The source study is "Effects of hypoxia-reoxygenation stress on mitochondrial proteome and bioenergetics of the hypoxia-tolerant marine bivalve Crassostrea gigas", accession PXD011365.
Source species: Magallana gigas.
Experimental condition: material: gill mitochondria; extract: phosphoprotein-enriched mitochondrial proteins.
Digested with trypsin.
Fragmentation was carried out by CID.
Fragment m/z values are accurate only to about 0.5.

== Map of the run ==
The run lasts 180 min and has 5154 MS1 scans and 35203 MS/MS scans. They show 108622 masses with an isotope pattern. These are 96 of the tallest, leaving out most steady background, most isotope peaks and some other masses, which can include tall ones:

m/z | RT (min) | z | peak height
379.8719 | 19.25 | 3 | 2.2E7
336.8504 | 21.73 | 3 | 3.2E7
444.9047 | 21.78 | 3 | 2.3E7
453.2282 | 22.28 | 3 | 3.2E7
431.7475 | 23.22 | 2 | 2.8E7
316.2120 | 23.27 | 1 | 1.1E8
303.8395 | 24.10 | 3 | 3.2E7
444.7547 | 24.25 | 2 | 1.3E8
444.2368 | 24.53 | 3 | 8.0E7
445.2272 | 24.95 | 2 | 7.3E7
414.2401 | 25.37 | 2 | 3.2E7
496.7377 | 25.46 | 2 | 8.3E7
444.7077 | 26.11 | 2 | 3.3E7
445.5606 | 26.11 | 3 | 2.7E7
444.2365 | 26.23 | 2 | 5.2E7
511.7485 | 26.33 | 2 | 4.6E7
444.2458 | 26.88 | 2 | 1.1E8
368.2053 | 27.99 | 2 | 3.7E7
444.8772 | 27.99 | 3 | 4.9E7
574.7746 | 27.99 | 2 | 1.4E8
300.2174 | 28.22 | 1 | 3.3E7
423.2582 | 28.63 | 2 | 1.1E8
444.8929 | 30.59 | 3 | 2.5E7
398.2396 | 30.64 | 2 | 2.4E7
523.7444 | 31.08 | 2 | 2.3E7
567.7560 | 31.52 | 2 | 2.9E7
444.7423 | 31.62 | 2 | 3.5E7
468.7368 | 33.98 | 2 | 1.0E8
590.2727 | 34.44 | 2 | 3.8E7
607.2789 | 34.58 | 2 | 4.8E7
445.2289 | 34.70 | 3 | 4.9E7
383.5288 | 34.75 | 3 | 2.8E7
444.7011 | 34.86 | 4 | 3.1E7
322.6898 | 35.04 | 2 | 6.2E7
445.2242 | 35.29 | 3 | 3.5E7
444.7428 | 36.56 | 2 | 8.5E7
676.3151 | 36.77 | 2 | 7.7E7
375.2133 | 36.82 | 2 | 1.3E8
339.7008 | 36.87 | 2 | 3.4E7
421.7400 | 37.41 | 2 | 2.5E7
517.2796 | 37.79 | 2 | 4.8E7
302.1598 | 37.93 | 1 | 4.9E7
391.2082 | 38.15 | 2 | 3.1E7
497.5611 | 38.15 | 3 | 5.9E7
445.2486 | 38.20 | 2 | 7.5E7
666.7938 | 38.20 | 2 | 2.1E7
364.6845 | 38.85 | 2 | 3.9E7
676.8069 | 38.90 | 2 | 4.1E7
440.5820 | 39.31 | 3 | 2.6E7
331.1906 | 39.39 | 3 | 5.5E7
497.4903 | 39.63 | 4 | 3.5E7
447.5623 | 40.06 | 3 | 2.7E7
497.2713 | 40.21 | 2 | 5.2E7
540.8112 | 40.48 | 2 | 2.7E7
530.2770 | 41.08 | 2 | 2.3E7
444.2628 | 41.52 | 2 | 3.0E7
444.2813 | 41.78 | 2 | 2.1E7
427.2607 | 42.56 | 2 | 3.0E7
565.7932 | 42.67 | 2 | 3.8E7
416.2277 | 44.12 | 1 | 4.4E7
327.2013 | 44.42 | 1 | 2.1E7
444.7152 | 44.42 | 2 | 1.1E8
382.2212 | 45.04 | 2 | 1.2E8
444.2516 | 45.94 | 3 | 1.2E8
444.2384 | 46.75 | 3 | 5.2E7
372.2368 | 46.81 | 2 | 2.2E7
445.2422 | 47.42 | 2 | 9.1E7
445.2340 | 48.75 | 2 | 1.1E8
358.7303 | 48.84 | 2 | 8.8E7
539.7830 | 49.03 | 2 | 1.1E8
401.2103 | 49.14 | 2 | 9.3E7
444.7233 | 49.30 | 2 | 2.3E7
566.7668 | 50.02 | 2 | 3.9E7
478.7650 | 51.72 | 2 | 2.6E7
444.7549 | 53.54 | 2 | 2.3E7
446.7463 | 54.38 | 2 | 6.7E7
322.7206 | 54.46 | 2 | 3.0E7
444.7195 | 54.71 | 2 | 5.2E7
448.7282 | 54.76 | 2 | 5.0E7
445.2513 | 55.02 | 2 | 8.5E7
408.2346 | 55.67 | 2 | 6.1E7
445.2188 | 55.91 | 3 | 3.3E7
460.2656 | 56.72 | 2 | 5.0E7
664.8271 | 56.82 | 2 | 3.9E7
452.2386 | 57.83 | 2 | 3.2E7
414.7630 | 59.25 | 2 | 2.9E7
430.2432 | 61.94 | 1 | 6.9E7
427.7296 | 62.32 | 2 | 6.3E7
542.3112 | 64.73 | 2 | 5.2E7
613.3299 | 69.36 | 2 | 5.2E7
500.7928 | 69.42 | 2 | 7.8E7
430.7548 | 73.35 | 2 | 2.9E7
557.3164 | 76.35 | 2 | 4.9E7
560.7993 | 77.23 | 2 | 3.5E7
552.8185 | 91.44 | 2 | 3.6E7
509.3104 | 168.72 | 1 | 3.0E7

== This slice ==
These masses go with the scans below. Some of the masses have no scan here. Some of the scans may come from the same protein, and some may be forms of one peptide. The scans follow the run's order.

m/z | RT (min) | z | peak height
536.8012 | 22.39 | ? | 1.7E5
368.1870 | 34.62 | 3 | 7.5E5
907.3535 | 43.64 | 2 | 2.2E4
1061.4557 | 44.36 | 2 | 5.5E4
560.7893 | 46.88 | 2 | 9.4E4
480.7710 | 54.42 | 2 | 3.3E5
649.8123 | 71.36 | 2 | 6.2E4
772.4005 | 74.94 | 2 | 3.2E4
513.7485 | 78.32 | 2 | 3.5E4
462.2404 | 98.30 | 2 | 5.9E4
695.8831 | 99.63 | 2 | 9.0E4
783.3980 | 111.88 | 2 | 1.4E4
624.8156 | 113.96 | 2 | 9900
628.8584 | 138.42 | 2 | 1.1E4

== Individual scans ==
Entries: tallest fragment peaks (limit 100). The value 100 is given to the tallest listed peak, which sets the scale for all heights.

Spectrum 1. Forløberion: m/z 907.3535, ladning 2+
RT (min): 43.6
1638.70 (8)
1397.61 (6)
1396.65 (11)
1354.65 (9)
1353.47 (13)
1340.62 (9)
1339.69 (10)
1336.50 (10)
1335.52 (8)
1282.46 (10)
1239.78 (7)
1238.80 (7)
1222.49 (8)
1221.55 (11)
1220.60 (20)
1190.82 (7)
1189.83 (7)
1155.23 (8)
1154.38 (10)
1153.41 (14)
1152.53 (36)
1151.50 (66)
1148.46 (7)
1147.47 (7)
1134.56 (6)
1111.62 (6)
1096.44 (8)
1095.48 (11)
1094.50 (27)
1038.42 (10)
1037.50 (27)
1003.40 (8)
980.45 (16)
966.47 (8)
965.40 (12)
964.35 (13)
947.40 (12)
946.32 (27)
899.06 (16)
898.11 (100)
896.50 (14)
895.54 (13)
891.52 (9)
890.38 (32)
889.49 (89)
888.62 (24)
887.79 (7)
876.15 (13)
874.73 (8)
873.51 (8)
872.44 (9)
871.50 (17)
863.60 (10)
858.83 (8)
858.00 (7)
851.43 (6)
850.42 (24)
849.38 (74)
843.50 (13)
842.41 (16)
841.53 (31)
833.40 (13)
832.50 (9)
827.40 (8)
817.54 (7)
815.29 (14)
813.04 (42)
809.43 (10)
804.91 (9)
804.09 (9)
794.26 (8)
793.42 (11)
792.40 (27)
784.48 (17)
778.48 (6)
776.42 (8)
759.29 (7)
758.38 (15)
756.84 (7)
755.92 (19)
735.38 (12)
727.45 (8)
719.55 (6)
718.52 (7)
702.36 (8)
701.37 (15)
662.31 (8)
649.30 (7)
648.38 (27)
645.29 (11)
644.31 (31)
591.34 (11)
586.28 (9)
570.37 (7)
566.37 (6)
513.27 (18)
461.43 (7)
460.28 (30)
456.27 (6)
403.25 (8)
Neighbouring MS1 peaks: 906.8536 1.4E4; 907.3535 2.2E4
Peptide call: MGGGGGGGMGGGMGGSGMGGGNR at M+1
Estimated probability: 99%
From: RRM domain-containing protein (A0A8W8IFJ9, Magallana gigas)
Matched peaks:
403.25  y4
460.28  y5
591.34  y6
648.38  y7
735.38  y8
792.40  y9
849.38  y10
980.45  y11
1037.50  y12
1094.50  y13
1151.50  y14
1282.46  y15
1339.69  y16
1396.65  y17
727.45  y18^2
755.92  y19^2
784.48  y20^2
813.04  y21^2
841.53  y22^2
662.31  b9
776.42  b11
833.40  b12
964.35  b13
1353.47  b18
1638.70  b22
1134.56  y14-17
456.27  b7-18
513.27  b8-18
644.31  b9-18
701.37  b10-18
758.38  b11-18
815.29  b12-18
946.32  b13-18
1003.40  b14-18
1147.47  b16-18
1335.52  b18-18
898.11  precursor-18^2
461.43  y5 iso1
645.29  b9-18 iso1
649.30  y7 iso1
702.36  b10-18 iso1
759.29  b11-18 iso1
793.42  y9 iso1
850.42  y10 iso1
947.40  b13-18 iso1
1038.42  y12 iso1
1095.48  y13 iso1
1152.53  y14 iso1
1340.62  y16 iso1
1354.65  b18 iso1
1397.61  y17 iso1

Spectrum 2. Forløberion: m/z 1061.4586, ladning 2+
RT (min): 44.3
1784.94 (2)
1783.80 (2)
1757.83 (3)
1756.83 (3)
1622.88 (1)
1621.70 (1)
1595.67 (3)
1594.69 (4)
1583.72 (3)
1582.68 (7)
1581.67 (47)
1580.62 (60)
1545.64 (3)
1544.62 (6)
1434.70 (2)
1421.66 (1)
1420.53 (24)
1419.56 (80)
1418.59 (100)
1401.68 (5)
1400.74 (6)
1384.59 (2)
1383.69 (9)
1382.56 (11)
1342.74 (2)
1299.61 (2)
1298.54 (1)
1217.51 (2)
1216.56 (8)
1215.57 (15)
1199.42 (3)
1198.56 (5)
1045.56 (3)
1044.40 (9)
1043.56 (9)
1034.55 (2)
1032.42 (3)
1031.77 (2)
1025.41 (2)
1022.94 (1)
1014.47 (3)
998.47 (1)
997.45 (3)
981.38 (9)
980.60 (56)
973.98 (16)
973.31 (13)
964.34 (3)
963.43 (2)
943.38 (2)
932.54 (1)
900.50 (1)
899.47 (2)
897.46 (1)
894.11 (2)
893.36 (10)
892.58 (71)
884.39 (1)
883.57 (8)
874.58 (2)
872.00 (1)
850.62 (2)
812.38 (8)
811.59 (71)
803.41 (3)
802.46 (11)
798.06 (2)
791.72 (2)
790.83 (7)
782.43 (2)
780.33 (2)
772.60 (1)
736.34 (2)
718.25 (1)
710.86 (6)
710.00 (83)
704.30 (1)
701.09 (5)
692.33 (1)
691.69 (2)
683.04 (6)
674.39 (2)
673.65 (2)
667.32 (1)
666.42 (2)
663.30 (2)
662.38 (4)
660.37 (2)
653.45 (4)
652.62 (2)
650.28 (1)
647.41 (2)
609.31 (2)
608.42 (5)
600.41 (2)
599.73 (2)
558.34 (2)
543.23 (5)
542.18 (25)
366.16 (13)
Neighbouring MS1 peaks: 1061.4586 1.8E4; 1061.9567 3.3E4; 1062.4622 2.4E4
Peptide call: no peptide assigned

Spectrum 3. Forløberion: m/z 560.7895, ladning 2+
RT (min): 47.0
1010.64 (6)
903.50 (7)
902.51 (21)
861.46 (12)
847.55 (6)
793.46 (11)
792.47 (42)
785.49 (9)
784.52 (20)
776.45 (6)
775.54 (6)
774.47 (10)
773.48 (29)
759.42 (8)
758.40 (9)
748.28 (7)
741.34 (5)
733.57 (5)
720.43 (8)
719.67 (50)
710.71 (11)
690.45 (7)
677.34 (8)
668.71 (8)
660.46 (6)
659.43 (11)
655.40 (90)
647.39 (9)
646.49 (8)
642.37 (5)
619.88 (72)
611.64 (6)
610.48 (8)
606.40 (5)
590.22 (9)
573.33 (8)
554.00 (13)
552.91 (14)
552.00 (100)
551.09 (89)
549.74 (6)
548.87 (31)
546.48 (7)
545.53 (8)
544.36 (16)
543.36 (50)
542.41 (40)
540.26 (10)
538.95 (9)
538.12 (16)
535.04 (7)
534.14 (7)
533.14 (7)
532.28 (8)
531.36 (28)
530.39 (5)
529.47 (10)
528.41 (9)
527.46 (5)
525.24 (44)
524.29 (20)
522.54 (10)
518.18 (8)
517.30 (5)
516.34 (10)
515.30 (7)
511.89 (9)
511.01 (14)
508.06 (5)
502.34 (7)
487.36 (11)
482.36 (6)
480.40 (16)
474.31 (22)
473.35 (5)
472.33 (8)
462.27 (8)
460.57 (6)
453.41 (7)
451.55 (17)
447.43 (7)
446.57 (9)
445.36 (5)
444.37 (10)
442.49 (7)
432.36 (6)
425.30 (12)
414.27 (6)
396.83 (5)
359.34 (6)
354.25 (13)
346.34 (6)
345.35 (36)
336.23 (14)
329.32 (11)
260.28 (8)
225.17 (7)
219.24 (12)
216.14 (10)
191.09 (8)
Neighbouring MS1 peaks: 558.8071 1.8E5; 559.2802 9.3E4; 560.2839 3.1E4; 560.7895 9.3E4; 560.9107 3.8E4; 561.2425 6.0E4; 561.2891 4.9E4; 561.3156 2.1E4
Peptide call: FAENQSVGLR
Estimated probability: 99%
From: Probable glutamine--tRNA ligase (A0A8W8LIP1, Magallana gigas)
Matched peaks:
345.35  y3
444.37  y4
531.36  y5
659.43  y6
773.48  y7
902.51  y8
487.36  y9^2
219.24  b2
462.27  b4
590.22  b5
677.34  b6
776.45  b7
642.37  y6-17
573.33  b5-17
758.40  b7-18
191.09  a2
552.00  precursor-18^2
532.28  y5 iso1
660.46  y6 iso1
774.47  y7 iso1
903.50  y8 iso1

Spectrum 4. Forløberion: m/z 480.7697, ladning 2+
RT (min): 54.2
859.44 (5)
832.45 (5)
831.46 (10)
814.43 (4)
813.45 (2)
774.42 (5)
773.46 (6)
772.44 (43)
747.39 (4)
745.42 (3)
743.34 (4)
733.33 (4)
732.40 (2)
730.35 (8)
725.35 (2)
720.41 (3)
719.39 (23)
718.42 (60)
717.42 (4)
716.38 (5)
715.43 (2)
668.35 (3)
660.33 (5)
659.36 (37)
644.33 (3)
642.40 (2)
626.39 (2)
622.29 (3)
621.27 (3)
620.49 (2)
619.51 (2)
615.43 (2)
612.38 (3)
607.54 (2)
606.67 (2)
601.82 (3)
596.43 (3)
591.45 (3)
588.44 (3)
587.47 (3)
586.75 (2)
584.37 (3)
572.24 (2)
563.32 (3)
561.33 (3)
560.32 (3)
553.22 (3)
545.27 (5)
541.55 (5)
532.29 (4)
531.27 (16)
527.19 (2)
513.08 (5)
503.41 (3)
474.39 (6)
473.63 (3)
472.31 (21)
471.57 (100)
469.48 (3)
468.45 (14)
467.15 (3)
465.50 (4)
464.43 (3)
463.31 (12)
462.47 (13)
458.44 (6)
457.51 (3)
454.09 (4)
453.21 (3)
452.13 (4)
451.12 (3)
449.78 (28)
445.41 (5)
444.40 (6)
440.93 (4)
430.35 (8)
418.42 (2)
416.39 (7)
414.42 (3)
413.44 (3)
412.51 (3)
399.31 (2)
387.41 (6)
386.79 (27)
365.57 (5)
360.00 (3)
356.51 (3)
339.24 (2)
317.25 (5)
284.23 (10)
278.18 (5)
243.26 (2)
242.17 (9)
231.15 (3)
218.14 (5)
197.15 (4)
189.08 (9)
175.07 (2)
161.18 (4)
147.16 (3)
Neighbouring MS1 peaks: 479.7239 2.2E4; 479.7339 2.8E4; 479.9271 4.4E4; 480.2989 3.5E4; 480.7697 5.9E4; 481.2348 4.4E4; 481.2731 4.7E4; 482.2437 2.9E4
Peptide call: TSLQDVVAK
Estimated probability: 99%
From: Uncharacterized protein (CGI_10024980, K1Q3D6, Magallana gigas)
Matched peaks:
147.16  y1
218.14  y2
317.25  y3
531.27  y5
659.36  y6
772.44  y7
386.79  y7^2
859.44  y8
189.08  b2
545.27  b5
644.33  b6
743.34  b7
814.43  b8
284.23  b3-18
527.19  b5-18
725.35  b7-18
161.18  a2
430.35  y8^2 or b4
471.57  precursor-18^2
532.29  y5 iso1
660.33  y6 iso1
773.46  y7 iso1

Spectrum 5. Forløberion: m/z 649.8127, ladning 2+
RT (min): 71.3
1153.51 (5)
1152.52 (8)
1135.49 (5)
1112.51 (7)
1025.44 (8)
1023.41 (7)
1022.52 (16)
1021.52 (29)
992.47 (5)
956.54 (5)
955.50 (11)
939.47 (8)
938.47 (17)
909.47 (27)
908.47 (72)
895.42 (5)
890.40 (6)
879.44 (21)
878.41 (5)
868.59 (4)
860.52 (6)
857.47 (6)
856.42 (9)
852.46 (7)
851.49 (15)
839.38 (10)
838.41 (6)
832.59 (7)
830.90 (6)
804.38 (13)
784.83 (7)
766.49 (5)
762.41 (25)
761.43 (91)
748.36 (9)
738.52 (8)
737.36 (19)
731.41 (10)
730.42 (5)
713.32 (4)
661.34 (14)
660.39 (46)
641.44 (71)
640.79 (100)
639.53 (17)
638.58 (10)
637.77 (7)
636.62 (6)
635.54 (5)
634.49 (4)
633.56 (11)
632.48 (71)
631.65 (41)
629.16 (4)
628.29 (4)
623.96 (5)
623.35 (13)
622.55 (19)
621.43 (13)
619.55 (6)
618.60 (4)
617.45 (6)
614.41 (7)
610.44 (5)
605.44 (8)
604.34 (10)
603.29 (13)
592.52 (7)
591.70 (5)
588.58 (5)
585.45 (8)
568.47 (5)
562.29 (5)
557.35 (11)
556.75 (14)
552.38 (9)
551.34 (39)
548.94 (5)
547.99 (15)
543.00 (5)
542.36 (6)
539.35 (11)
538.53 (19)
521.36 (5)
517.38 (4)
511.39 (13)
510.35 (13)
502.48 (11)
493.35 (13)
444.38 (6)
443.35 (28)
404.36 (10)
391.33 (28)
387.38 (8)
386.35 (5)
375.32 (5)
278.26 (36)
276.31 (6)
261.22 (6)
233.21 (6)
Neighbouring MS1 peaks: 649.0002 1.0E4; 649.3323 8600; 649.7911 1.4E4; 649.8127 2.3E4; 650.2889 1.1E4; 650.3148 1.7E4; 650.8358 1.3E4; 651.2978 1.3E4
Peptide call: YNLFTGC(+57.02)PQAK
Estimated probability: 99%
From: T-complex protein 1 subunit eta (CGI_10013567, K1Q9W5, Magallana gigas)
Matched peaks:
443.35  y4
603.29  y5
660.39  y6
761.43  y7
908.47  y8
1021.52  y9
511.39  y9^2
278.26  b2
391.33  b3
538.53  b4
639.53  b5
856.42  b7
1152.52  b10
890.40  y8-18
261.22  b2-17
521.36  b4-17
621.43  b5-18
838.41  b7-18
839.38  b7-17
510.35  a4
640.79  precursor-18^2
444.38  y4 iso1
661.34  y6 iso1
762.41  y7 iso1
857.47  b7 iso1
909.47  y8 iso1
1022.52  y9 iso1
1153.51  b10 iso1

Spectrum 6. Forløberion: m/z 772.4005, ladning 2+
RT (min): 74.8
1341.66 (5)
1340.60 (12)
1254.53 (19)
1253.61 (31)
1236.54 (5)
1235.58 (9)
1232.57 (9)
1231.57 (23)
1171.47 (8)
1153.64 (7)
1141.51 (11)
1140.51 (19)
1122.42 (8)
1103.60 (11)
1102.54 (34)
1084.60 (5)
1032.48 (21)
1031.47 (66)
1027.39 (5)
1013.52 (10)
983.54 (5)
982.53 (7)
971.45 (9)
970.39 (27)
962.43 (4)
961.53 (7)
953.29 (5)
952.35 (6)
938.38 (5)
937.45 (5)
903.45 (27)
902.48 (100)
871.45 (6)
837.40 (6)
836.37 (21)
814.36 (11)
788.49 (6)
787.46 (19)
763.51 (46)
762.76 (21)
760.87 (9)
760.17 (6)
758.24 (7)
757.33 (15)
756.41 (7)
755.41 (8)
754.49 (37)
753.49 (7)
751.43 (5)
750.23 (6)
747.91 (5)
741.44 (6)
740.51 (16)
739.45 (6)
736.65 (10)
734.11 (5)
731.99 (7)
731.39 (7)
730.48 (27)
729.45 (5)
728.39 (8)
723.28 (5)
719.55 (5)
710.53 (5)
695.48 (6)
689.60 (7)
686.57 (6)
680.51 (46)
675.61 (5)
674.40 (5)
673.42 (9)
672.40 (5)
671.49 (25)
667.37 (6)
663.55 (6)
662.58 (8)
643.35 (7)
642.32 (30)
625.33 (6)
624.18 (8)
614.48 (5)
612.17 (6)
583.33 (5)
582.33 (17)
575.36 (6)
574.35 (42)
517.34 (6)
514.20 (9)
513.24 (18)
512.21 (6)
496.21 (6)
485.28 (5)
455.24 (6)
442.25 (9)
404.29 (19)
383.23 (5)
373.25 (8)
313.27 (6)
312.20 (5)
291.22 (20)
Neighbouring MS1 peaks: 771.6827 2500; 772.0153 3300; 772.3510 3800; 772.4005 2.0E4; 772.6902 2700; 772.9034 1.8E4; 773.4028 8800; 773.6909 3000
Peptide call: ALQEAEN(+0.98)GGVGLISGK
Estimated probability: 99%
From: Apoptosis-inducing factor 1, mitochondrial (CGI_10005410, K1QYF5, Magallana gigas)
Matched peaks:
291.22  y3
404.29  y4
517.34  y5
574.35  y6
673.42  y7
730.48  y8
787.46  y9
902.48  y10
1031.47  y11
1102.54  y12
1231.57  y13
680.51  y14^2
313.27  b3
442.25  b4
513.24  b5
642.32  b6
757.33  b7
814.36  b8
871.45  b9
970.39  b10
1027.39  b11
1140.51  b12
1253.61  b13
1340.60  b14
1013.52  y11-18
1084.60  y12-18
671.49  y14-18^2
496.21  b5-17
624.18  b6-18
739.45  b7-18
952.35  b10-18
1235.58  b13-18
485.28  a5
763.51  precursor-18^2
575.36  y6 iso1
643.35  b6 iso1
674.40  y7 iso1
731.39  y8 iso1
758.24  b7 iso1
788.49  y9 iso1
903.45  y10 iso1
953.29  b10-18 iso1
971.45  b10 iso1
1032.48  y11 iso1
1103.60  y12 iso1
1141.51  b12 iso1
1232.57  y13 iso1
1254.53  b13 iso1

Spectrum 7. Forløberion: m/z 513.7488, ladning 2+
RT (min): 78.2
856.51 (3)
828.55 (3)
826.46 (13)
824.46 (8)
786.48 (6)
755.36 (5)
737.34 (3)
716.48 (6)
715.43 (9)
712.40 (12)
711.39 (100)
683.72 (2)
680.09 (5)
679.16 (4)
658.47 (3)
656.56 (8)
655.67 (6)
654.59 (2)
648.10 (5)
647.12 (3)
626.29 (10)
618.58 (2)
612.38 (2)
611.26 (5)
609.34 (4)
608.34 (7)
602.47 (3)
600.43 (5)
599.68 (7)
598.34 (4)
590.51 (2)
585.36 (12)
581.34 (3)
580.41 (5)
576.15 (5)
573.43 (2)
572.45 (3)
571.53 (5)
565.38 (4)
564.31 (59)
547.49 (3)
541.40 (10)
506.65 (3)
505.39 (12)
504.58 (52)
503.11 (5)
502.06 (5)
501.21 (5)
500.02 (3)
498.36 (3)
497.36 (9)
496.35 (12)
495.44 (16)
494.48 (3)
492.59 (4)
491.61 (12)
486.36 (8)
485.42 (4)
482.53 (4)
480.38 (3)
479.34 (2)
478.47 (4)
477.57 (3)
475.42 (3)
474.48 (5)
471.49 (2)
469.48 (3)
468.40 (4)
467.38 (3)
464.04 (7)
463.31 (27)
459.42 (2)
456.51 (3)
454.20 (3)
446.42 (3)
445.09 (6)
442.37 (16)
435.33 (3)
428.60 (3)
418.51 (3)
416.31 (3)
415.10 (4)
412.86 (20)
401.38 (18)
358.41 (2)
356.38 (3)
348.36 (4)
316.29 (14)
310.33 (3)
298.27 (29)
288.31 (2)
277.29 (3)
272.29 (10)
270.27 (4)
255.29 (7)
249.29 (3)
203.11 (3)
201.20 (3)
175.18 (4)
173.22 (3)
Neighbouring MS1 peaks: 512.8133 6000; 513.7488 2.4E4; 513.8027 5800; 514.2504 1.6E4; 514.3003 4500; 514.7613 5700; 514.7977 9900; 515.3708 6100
Peptide call: DSIFYEPR
Estimated probability: 99%
From: Apoptosis-inducing factor 1, mitochondrial (CGI_10005410, K1QYF5, Magallana gigas)
Matched peaks:
272.29  y2
401.38  y3
564.31  y4
711.39  y5
412.86  y6^2
203.11  b2
316.29  b3
463.31  b4
626.29  b5
755.36  b6
298.27  b3-18
608.34  b5-18
737.34  b6-18
288.31  a3
504.58  precursor-18^2
565.38  y4 iso1
712.40  y5 iso1

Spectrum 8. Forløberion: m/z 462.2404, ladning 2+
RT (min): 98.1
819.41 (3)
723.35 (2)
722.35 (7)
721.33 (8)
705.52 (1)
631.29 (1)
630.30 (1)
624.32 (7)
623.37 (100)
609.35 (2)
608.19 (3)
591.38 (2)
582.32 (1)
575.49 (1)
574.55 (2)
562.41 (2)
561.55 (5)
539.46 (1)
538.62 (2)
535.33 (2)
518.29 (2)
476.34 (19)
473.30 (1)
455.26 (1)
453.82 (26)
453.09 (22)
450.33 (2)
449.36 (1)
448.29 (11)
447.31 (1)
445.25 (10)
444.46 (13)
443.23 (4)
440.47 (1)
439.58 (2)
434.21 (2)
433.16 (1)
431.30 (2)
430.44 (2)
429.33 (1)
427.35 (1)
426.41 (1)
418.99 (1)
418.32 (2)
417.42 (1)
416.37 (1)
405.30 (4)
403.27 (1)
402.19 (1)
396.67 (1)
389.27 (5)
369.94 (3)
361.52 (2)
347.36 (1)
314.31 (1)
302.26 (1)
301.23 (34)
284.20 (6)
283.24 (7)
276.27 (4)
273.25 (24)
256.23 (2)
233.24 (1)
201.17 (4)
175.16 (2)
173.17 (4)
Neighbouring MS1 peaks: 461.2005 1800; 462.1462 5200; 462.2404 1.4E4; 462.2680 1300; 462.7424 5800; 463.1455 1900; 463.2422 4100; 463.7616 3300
Peptide call: NWFSLTR
Estimated probability: 99%
From: Receptor ligand binding region domain-containing protein (A0A8W8KBL8, Magallana gigas)
Matched peaks:
276.27  y2
389.27  y3
476.34  y4
623.37  y5
405.30  y6^2
301.23  b2
448.29  b3
535.33  b4
283.24  b2-18
273.25  a2
721.33  a6
453.09  precursor-18^2
449.36  b3 iso1
624.32  y5 iso1

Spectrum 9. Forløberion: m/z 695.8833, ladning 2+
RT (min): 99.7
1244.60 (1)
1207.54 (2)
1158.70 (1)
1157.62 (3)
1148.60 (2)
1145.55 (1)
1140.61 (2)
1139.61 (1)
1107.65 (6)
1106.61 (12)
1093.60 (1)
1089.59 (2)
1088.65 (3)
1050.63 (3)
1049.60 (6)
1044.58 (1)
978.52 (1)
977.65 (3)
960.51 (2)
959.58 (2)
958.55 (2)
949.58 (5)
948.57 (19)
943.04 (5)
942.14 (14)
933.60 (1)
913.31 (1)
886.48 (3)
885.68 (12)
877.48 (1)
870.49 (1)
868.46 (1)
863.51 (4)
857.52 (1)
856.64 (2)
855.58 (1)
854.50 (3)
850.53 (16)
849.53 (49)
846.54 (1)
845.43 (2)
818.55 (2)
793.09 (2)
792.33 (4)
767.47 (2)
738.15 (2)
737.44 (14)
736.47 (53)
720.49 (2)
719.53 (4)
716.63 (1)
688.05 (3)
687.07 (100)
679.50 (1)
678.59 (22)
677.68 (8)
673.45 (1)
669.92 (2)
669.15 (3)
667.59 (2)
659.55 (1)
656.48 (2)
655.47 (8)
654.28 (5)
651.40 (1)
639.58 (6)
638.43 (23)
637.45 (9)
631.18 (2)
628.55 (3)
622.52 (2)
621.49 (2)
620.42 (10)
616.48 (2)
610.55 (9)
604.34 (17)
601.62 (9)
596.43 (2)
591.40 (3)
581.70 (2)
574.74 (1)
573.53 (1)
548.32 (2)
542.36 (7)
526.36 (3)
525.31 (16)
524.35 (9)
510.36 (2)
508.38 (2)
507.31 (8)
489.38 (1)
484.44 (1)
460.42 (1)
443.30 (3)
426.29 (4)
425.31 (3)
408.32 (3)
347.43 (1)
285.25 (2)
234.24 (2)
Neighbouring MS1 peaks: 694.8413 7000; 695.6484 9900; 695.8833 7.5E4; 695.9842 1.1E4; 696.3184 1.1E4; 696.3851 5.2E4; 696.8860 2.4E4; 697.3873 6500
Peptide call: GNLGTVLPEYLSK
Estimated probability: 99%
From: Apoptosis-inducing factor 1, mitochondrial (CGI_10005410, K1QYF5, Magallana gigas)
Matched peaks:
736.47  y6
849.53  y7
948.57  y8
1049.60  y9
1106.61  y10
610.55  y11^2
443.30  b5
542.36  b6
655.47  b7
1157.62  b11
1088.65  y10-18
601.62  y11-18^2
426.29  b5-17
524.35  b6-18
637.45  b7-18
638.43  b7-17
863.51  b9-18
525.31  b6-17 or y9^2
687.07  precursor-18^2
639.58  b7-17 iso1
656.48  b7 iso1
737.44  y6 iso1
850.53  y7 iso1
949.58  y8 iso1
1050.63  y9 iso1
1107.65  y10 iso1
1158.70  b11 iso1

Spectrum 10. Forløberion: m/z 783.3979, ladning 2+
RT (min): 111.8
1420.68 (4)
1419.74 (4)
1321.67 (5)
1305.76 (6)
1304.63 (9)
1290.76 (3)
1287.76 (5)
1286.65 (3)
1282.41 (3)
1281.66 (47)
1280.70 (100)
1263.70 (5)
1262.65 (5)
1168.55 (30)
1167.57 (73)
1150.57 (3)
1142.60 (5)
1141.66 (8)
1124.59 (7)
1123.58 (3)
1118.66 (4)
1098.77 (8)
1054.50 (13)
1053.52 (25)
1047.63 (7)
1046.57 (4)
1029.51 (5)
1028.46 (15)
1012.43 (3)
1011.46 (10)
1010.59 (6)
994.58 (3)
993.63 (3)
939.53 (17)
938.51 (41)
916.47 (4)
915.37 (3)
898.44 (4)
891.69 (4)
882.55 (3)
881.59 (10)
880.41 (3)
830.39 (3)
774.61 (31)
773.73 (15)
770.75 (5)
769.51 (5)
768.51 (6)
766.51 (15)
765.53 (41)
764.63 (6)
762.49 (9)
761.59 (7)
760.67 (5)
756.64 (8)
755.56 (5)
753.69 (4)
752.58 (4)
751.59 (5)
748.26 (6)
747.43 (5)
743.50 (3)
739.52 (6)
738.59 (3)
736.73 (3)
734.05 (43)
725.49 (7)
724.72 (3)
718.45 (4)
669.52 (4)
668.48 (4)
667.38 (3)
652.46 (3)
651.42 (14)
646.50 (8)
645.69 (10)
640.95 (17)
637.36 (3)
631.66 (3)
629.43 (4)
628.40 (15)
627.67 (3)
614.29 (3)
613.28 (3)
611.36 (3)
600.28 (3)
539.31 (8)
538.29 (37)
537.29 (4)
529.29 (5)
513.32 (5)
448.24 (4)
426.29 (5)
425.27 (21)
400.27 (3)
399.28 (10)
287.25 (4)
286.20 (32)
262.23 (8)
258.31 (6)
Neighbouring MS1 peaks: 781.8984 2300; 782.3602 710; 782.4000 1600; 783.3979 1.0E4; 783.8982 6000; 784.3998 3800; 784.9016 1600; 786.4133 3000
Peptide call: VWLNDGTEILYDK
Estimated probability: 99%
From: Apoptosis-inducing factor 1, mitochondrial (CGI_10005410, K1QYF5, Magallana gigas)
Matched peaks:
262.23  y2
425.27  y3
538.29  y4
651.42  y5
881.59  y7
938.51  y8
1053.52  y9
1167.57  y10
1280.70  y11
640.95  y11^2
734.05  y12^2
286.20  b2
399.28  b3
513.32  b4
628.40  b5
915.37  b8
1028.46  b9
1141.66  b10
1304.63  b11
1419.74  b12
762.49  y6-18
1150.57  y10-17
1262.65  y11-18
1263.70  y11-17
611.36  b5-17
667.38  b6-18
898.44  b8-17
1010.59  b9-18
1011.46  b9-17
1123.58  b10-18
1124.59  b10-17
1286.65  b11-18
1287.76  b11-17
600.28  a5
774.61  precursor-18^2
400.27  b3 iso1
426.29  y3 iso1
539.31  y4 iso1
629.43  b5 iso1
652.46  y5 iso1
882.55  y7 iso1
939.53  y8 iso1
1012.43  b9-17 iso1
1029.51  b9 iso1
1054.50  y9 iso1
1142.60  b10 iso1
1168.55  y10 iso1
1281.66  y11 iso1
1305.76  b11 iso1
1420.68  b12 iso1

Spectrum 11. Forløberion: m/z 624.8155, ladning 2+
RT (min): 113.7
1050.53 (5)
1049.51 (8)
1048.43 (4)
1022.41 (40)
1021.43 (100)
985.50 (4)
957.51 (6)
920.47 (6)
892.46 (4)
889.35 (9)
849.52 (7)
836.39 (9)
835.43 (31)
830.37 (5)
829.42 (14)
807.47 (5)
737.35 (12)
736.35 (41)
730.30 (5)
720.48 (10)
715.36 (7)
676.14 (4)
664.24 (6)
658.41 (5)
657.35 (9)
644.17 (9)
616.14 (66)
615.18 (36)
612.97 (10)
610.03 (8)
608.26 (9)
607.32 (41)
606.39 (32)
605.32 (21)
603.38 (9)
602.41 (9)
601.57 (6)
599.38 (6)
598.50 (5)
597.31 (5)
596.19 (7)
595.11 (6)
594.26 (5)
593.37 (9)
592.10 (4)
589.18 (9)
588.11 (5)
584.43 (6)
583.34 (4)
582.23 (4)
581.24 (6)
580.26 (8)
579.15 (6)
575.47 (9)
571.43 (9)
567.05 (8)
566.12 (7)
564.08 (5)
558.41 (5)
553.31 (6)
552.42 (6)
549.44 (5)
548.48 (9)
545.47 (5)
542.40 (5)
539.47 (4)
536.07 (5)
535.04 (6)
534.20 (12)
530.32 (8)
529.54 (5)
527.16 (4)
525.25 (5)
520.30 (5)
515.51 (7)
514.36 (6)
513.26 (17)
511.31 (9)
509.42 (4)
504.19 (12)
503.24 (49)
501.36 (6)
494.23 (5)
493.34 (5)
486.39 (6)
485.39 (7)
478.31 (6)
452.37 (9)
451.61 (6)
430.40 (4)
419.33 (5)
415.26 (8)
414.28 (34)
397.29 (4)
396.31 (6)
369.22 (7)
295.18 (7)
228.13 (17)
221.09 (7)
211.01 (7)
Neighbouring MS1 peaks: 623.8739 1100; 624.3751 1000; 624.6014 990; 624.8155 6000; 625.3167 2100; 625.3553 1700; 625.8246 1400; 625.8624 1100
Peptide call: VQWVMADMIR
Estimated probability: 99%
From: Receptor ligand binding region domain-containing protein (A0A8W8KBL8, Magallana gigas)
Matched peaks:
419.33  y3
534.20  y4
605.32  y5
736.35  y6
835.43  y7
1021.43  y8
511.31  y8^2
575.47  y9^2
228.13  b2
414.28  b3
513.26  b4
644.17  b5
715.36  b6
211.01  b2-17
616.14  precursor-18^2
415.26  b3 iso1
514.36  b4 iso1
737.35  y6 iso1
836.39  y7 iso1
1022.41  y8 iso1

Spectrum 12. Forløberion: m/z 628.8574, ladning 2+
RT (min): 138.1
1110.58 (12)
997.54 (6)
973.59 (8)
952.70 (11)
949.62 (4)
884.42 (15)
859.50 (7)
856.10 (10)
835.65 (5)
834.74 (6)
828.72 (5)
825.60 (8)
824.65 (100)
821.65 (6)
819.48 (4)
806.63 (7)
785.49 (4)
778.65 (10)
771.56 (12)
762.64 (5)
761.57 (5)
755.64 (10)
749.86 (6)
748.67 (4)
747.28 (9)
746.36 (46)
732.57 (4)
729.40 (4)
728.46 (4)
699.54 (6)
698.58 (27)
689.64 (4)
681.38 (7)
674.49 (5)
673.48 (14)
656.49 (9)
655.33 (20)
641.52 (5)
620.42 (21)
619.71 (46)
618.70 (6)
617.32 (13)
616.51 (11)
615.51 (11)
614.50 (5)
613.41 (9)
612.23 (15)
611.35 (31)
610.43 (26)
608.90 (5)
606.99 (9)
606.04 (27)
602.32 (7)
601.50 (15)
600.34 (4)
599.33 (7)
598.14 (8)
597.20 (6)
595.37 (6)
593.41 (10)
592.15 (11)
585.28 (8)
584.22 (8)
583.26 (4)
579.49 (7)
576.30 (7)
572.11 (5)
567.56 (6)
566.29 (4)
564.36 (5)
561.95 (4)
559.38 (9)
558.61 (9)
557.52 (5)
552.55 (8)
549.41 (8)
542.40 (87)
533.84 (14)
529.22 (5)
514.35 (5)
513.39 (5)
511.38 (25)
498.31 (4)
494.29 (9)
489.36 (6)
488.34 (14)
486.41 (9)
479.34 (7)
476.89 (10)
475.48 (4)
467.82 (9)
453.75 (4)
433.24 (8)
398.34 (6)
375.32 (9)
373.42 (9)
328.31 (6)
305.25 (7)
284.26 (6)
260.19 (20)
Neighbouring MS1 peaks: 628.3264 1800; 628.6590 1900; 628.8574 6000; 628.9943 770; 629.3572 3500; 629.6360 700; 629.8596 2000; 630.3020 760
Peptide call: (+42.01)-MMQPQIILLK
Estimated probability: 80%
Lower-ranked matches: none of these - 20%
From: T-complex protein 1 subunit eta (CGI_10013567, K1Q9W5, Magallana gigas), if the peptide is right
Matched peaks:
260.19  y2
373.42  y3
486.41  y4
824.65  y7
952.70  y8
476.89  y8^2
542.40  y9^2
305.25  b2
433.24  b3
884.42  b7
997.54  b8
1110.58  b9
806.63  y7-18
619.71  precursor-18^2
825.60  y7 iso1

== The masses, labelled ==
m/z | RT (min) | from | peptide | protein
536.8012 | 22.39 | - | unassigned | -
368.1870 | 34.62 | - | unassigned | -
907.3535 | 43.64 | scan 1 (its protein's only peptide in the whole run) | MGGGGGGGMGGGMGGSGMGGGNR at M+1 | RRM domain-containing protein (A0A8W8IFJ9) (rests on one peptide)
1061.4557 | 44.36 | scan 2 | unassigned | -
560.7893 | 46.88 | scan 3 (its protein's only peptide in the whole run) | FAENQSVGLR | Probable glutamine--tRNA ligase (A0A8W8LIP1) (rests on one peptide)
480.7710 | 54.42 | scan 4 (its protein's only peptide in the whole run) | TSLQDVVAK | Uncharacterized protein (K1Q3D6) (rests on one peptide)
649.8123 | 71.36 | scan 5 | YNLFTGC(+57.02)PQAK | T-complex protein 1 subunit eta (K1Q9W5)
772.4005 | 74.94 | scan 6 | ALQEAEN(+0.98)GGVGLISGK | Apoptosis-inducing factor 1, mitochondrial (K1QYF5)
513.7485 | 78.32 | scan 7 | DSIFYEPR | Apoptosis-inducing factor 1, mitochondrial (K1QYF5)
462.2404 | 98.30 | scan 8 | NWFSLTR | Receptor ligand binding region domain-containing protein (A0A8W8KBL8)
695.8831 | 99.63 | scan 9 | GNLGTVLPEYLSK | Apoptosis-inducing factor 1, mitochondrial (K1QYF5)
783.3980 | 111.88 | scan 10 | VWLNDGTEILYDK | Apoptosis-inducing factor 1, mitochondrial (K1QYF5)
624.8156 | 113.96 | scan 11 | VQWVMADMIR | Receptor ligand binding region domain-containing protein (A0A8W8KBL8)
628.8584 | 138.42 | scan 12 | (+42.01)-MMQPQIILLK (uncertain) | T-complex protein 1 subunit eta (K1Q9W5), if the peptide is right

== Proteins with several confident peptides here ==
- Scans 6, 7, 9 and 10: 4 peptides of Apoptosis-inducing factor 1, mitochondrial (CGI_10005410, K1QYF5, Magallana gigas). These scans cover residues 139-146, 154-169, 181-193 and 272-284 of its 543 residues.
- Scans 8 and 11: 2 peptides of Receptor ligand binding region domain-containing protein (A0A8W8KBL8, Magallana gigas). These scans cover residues 181-187 and 280-289 of its 591 residues.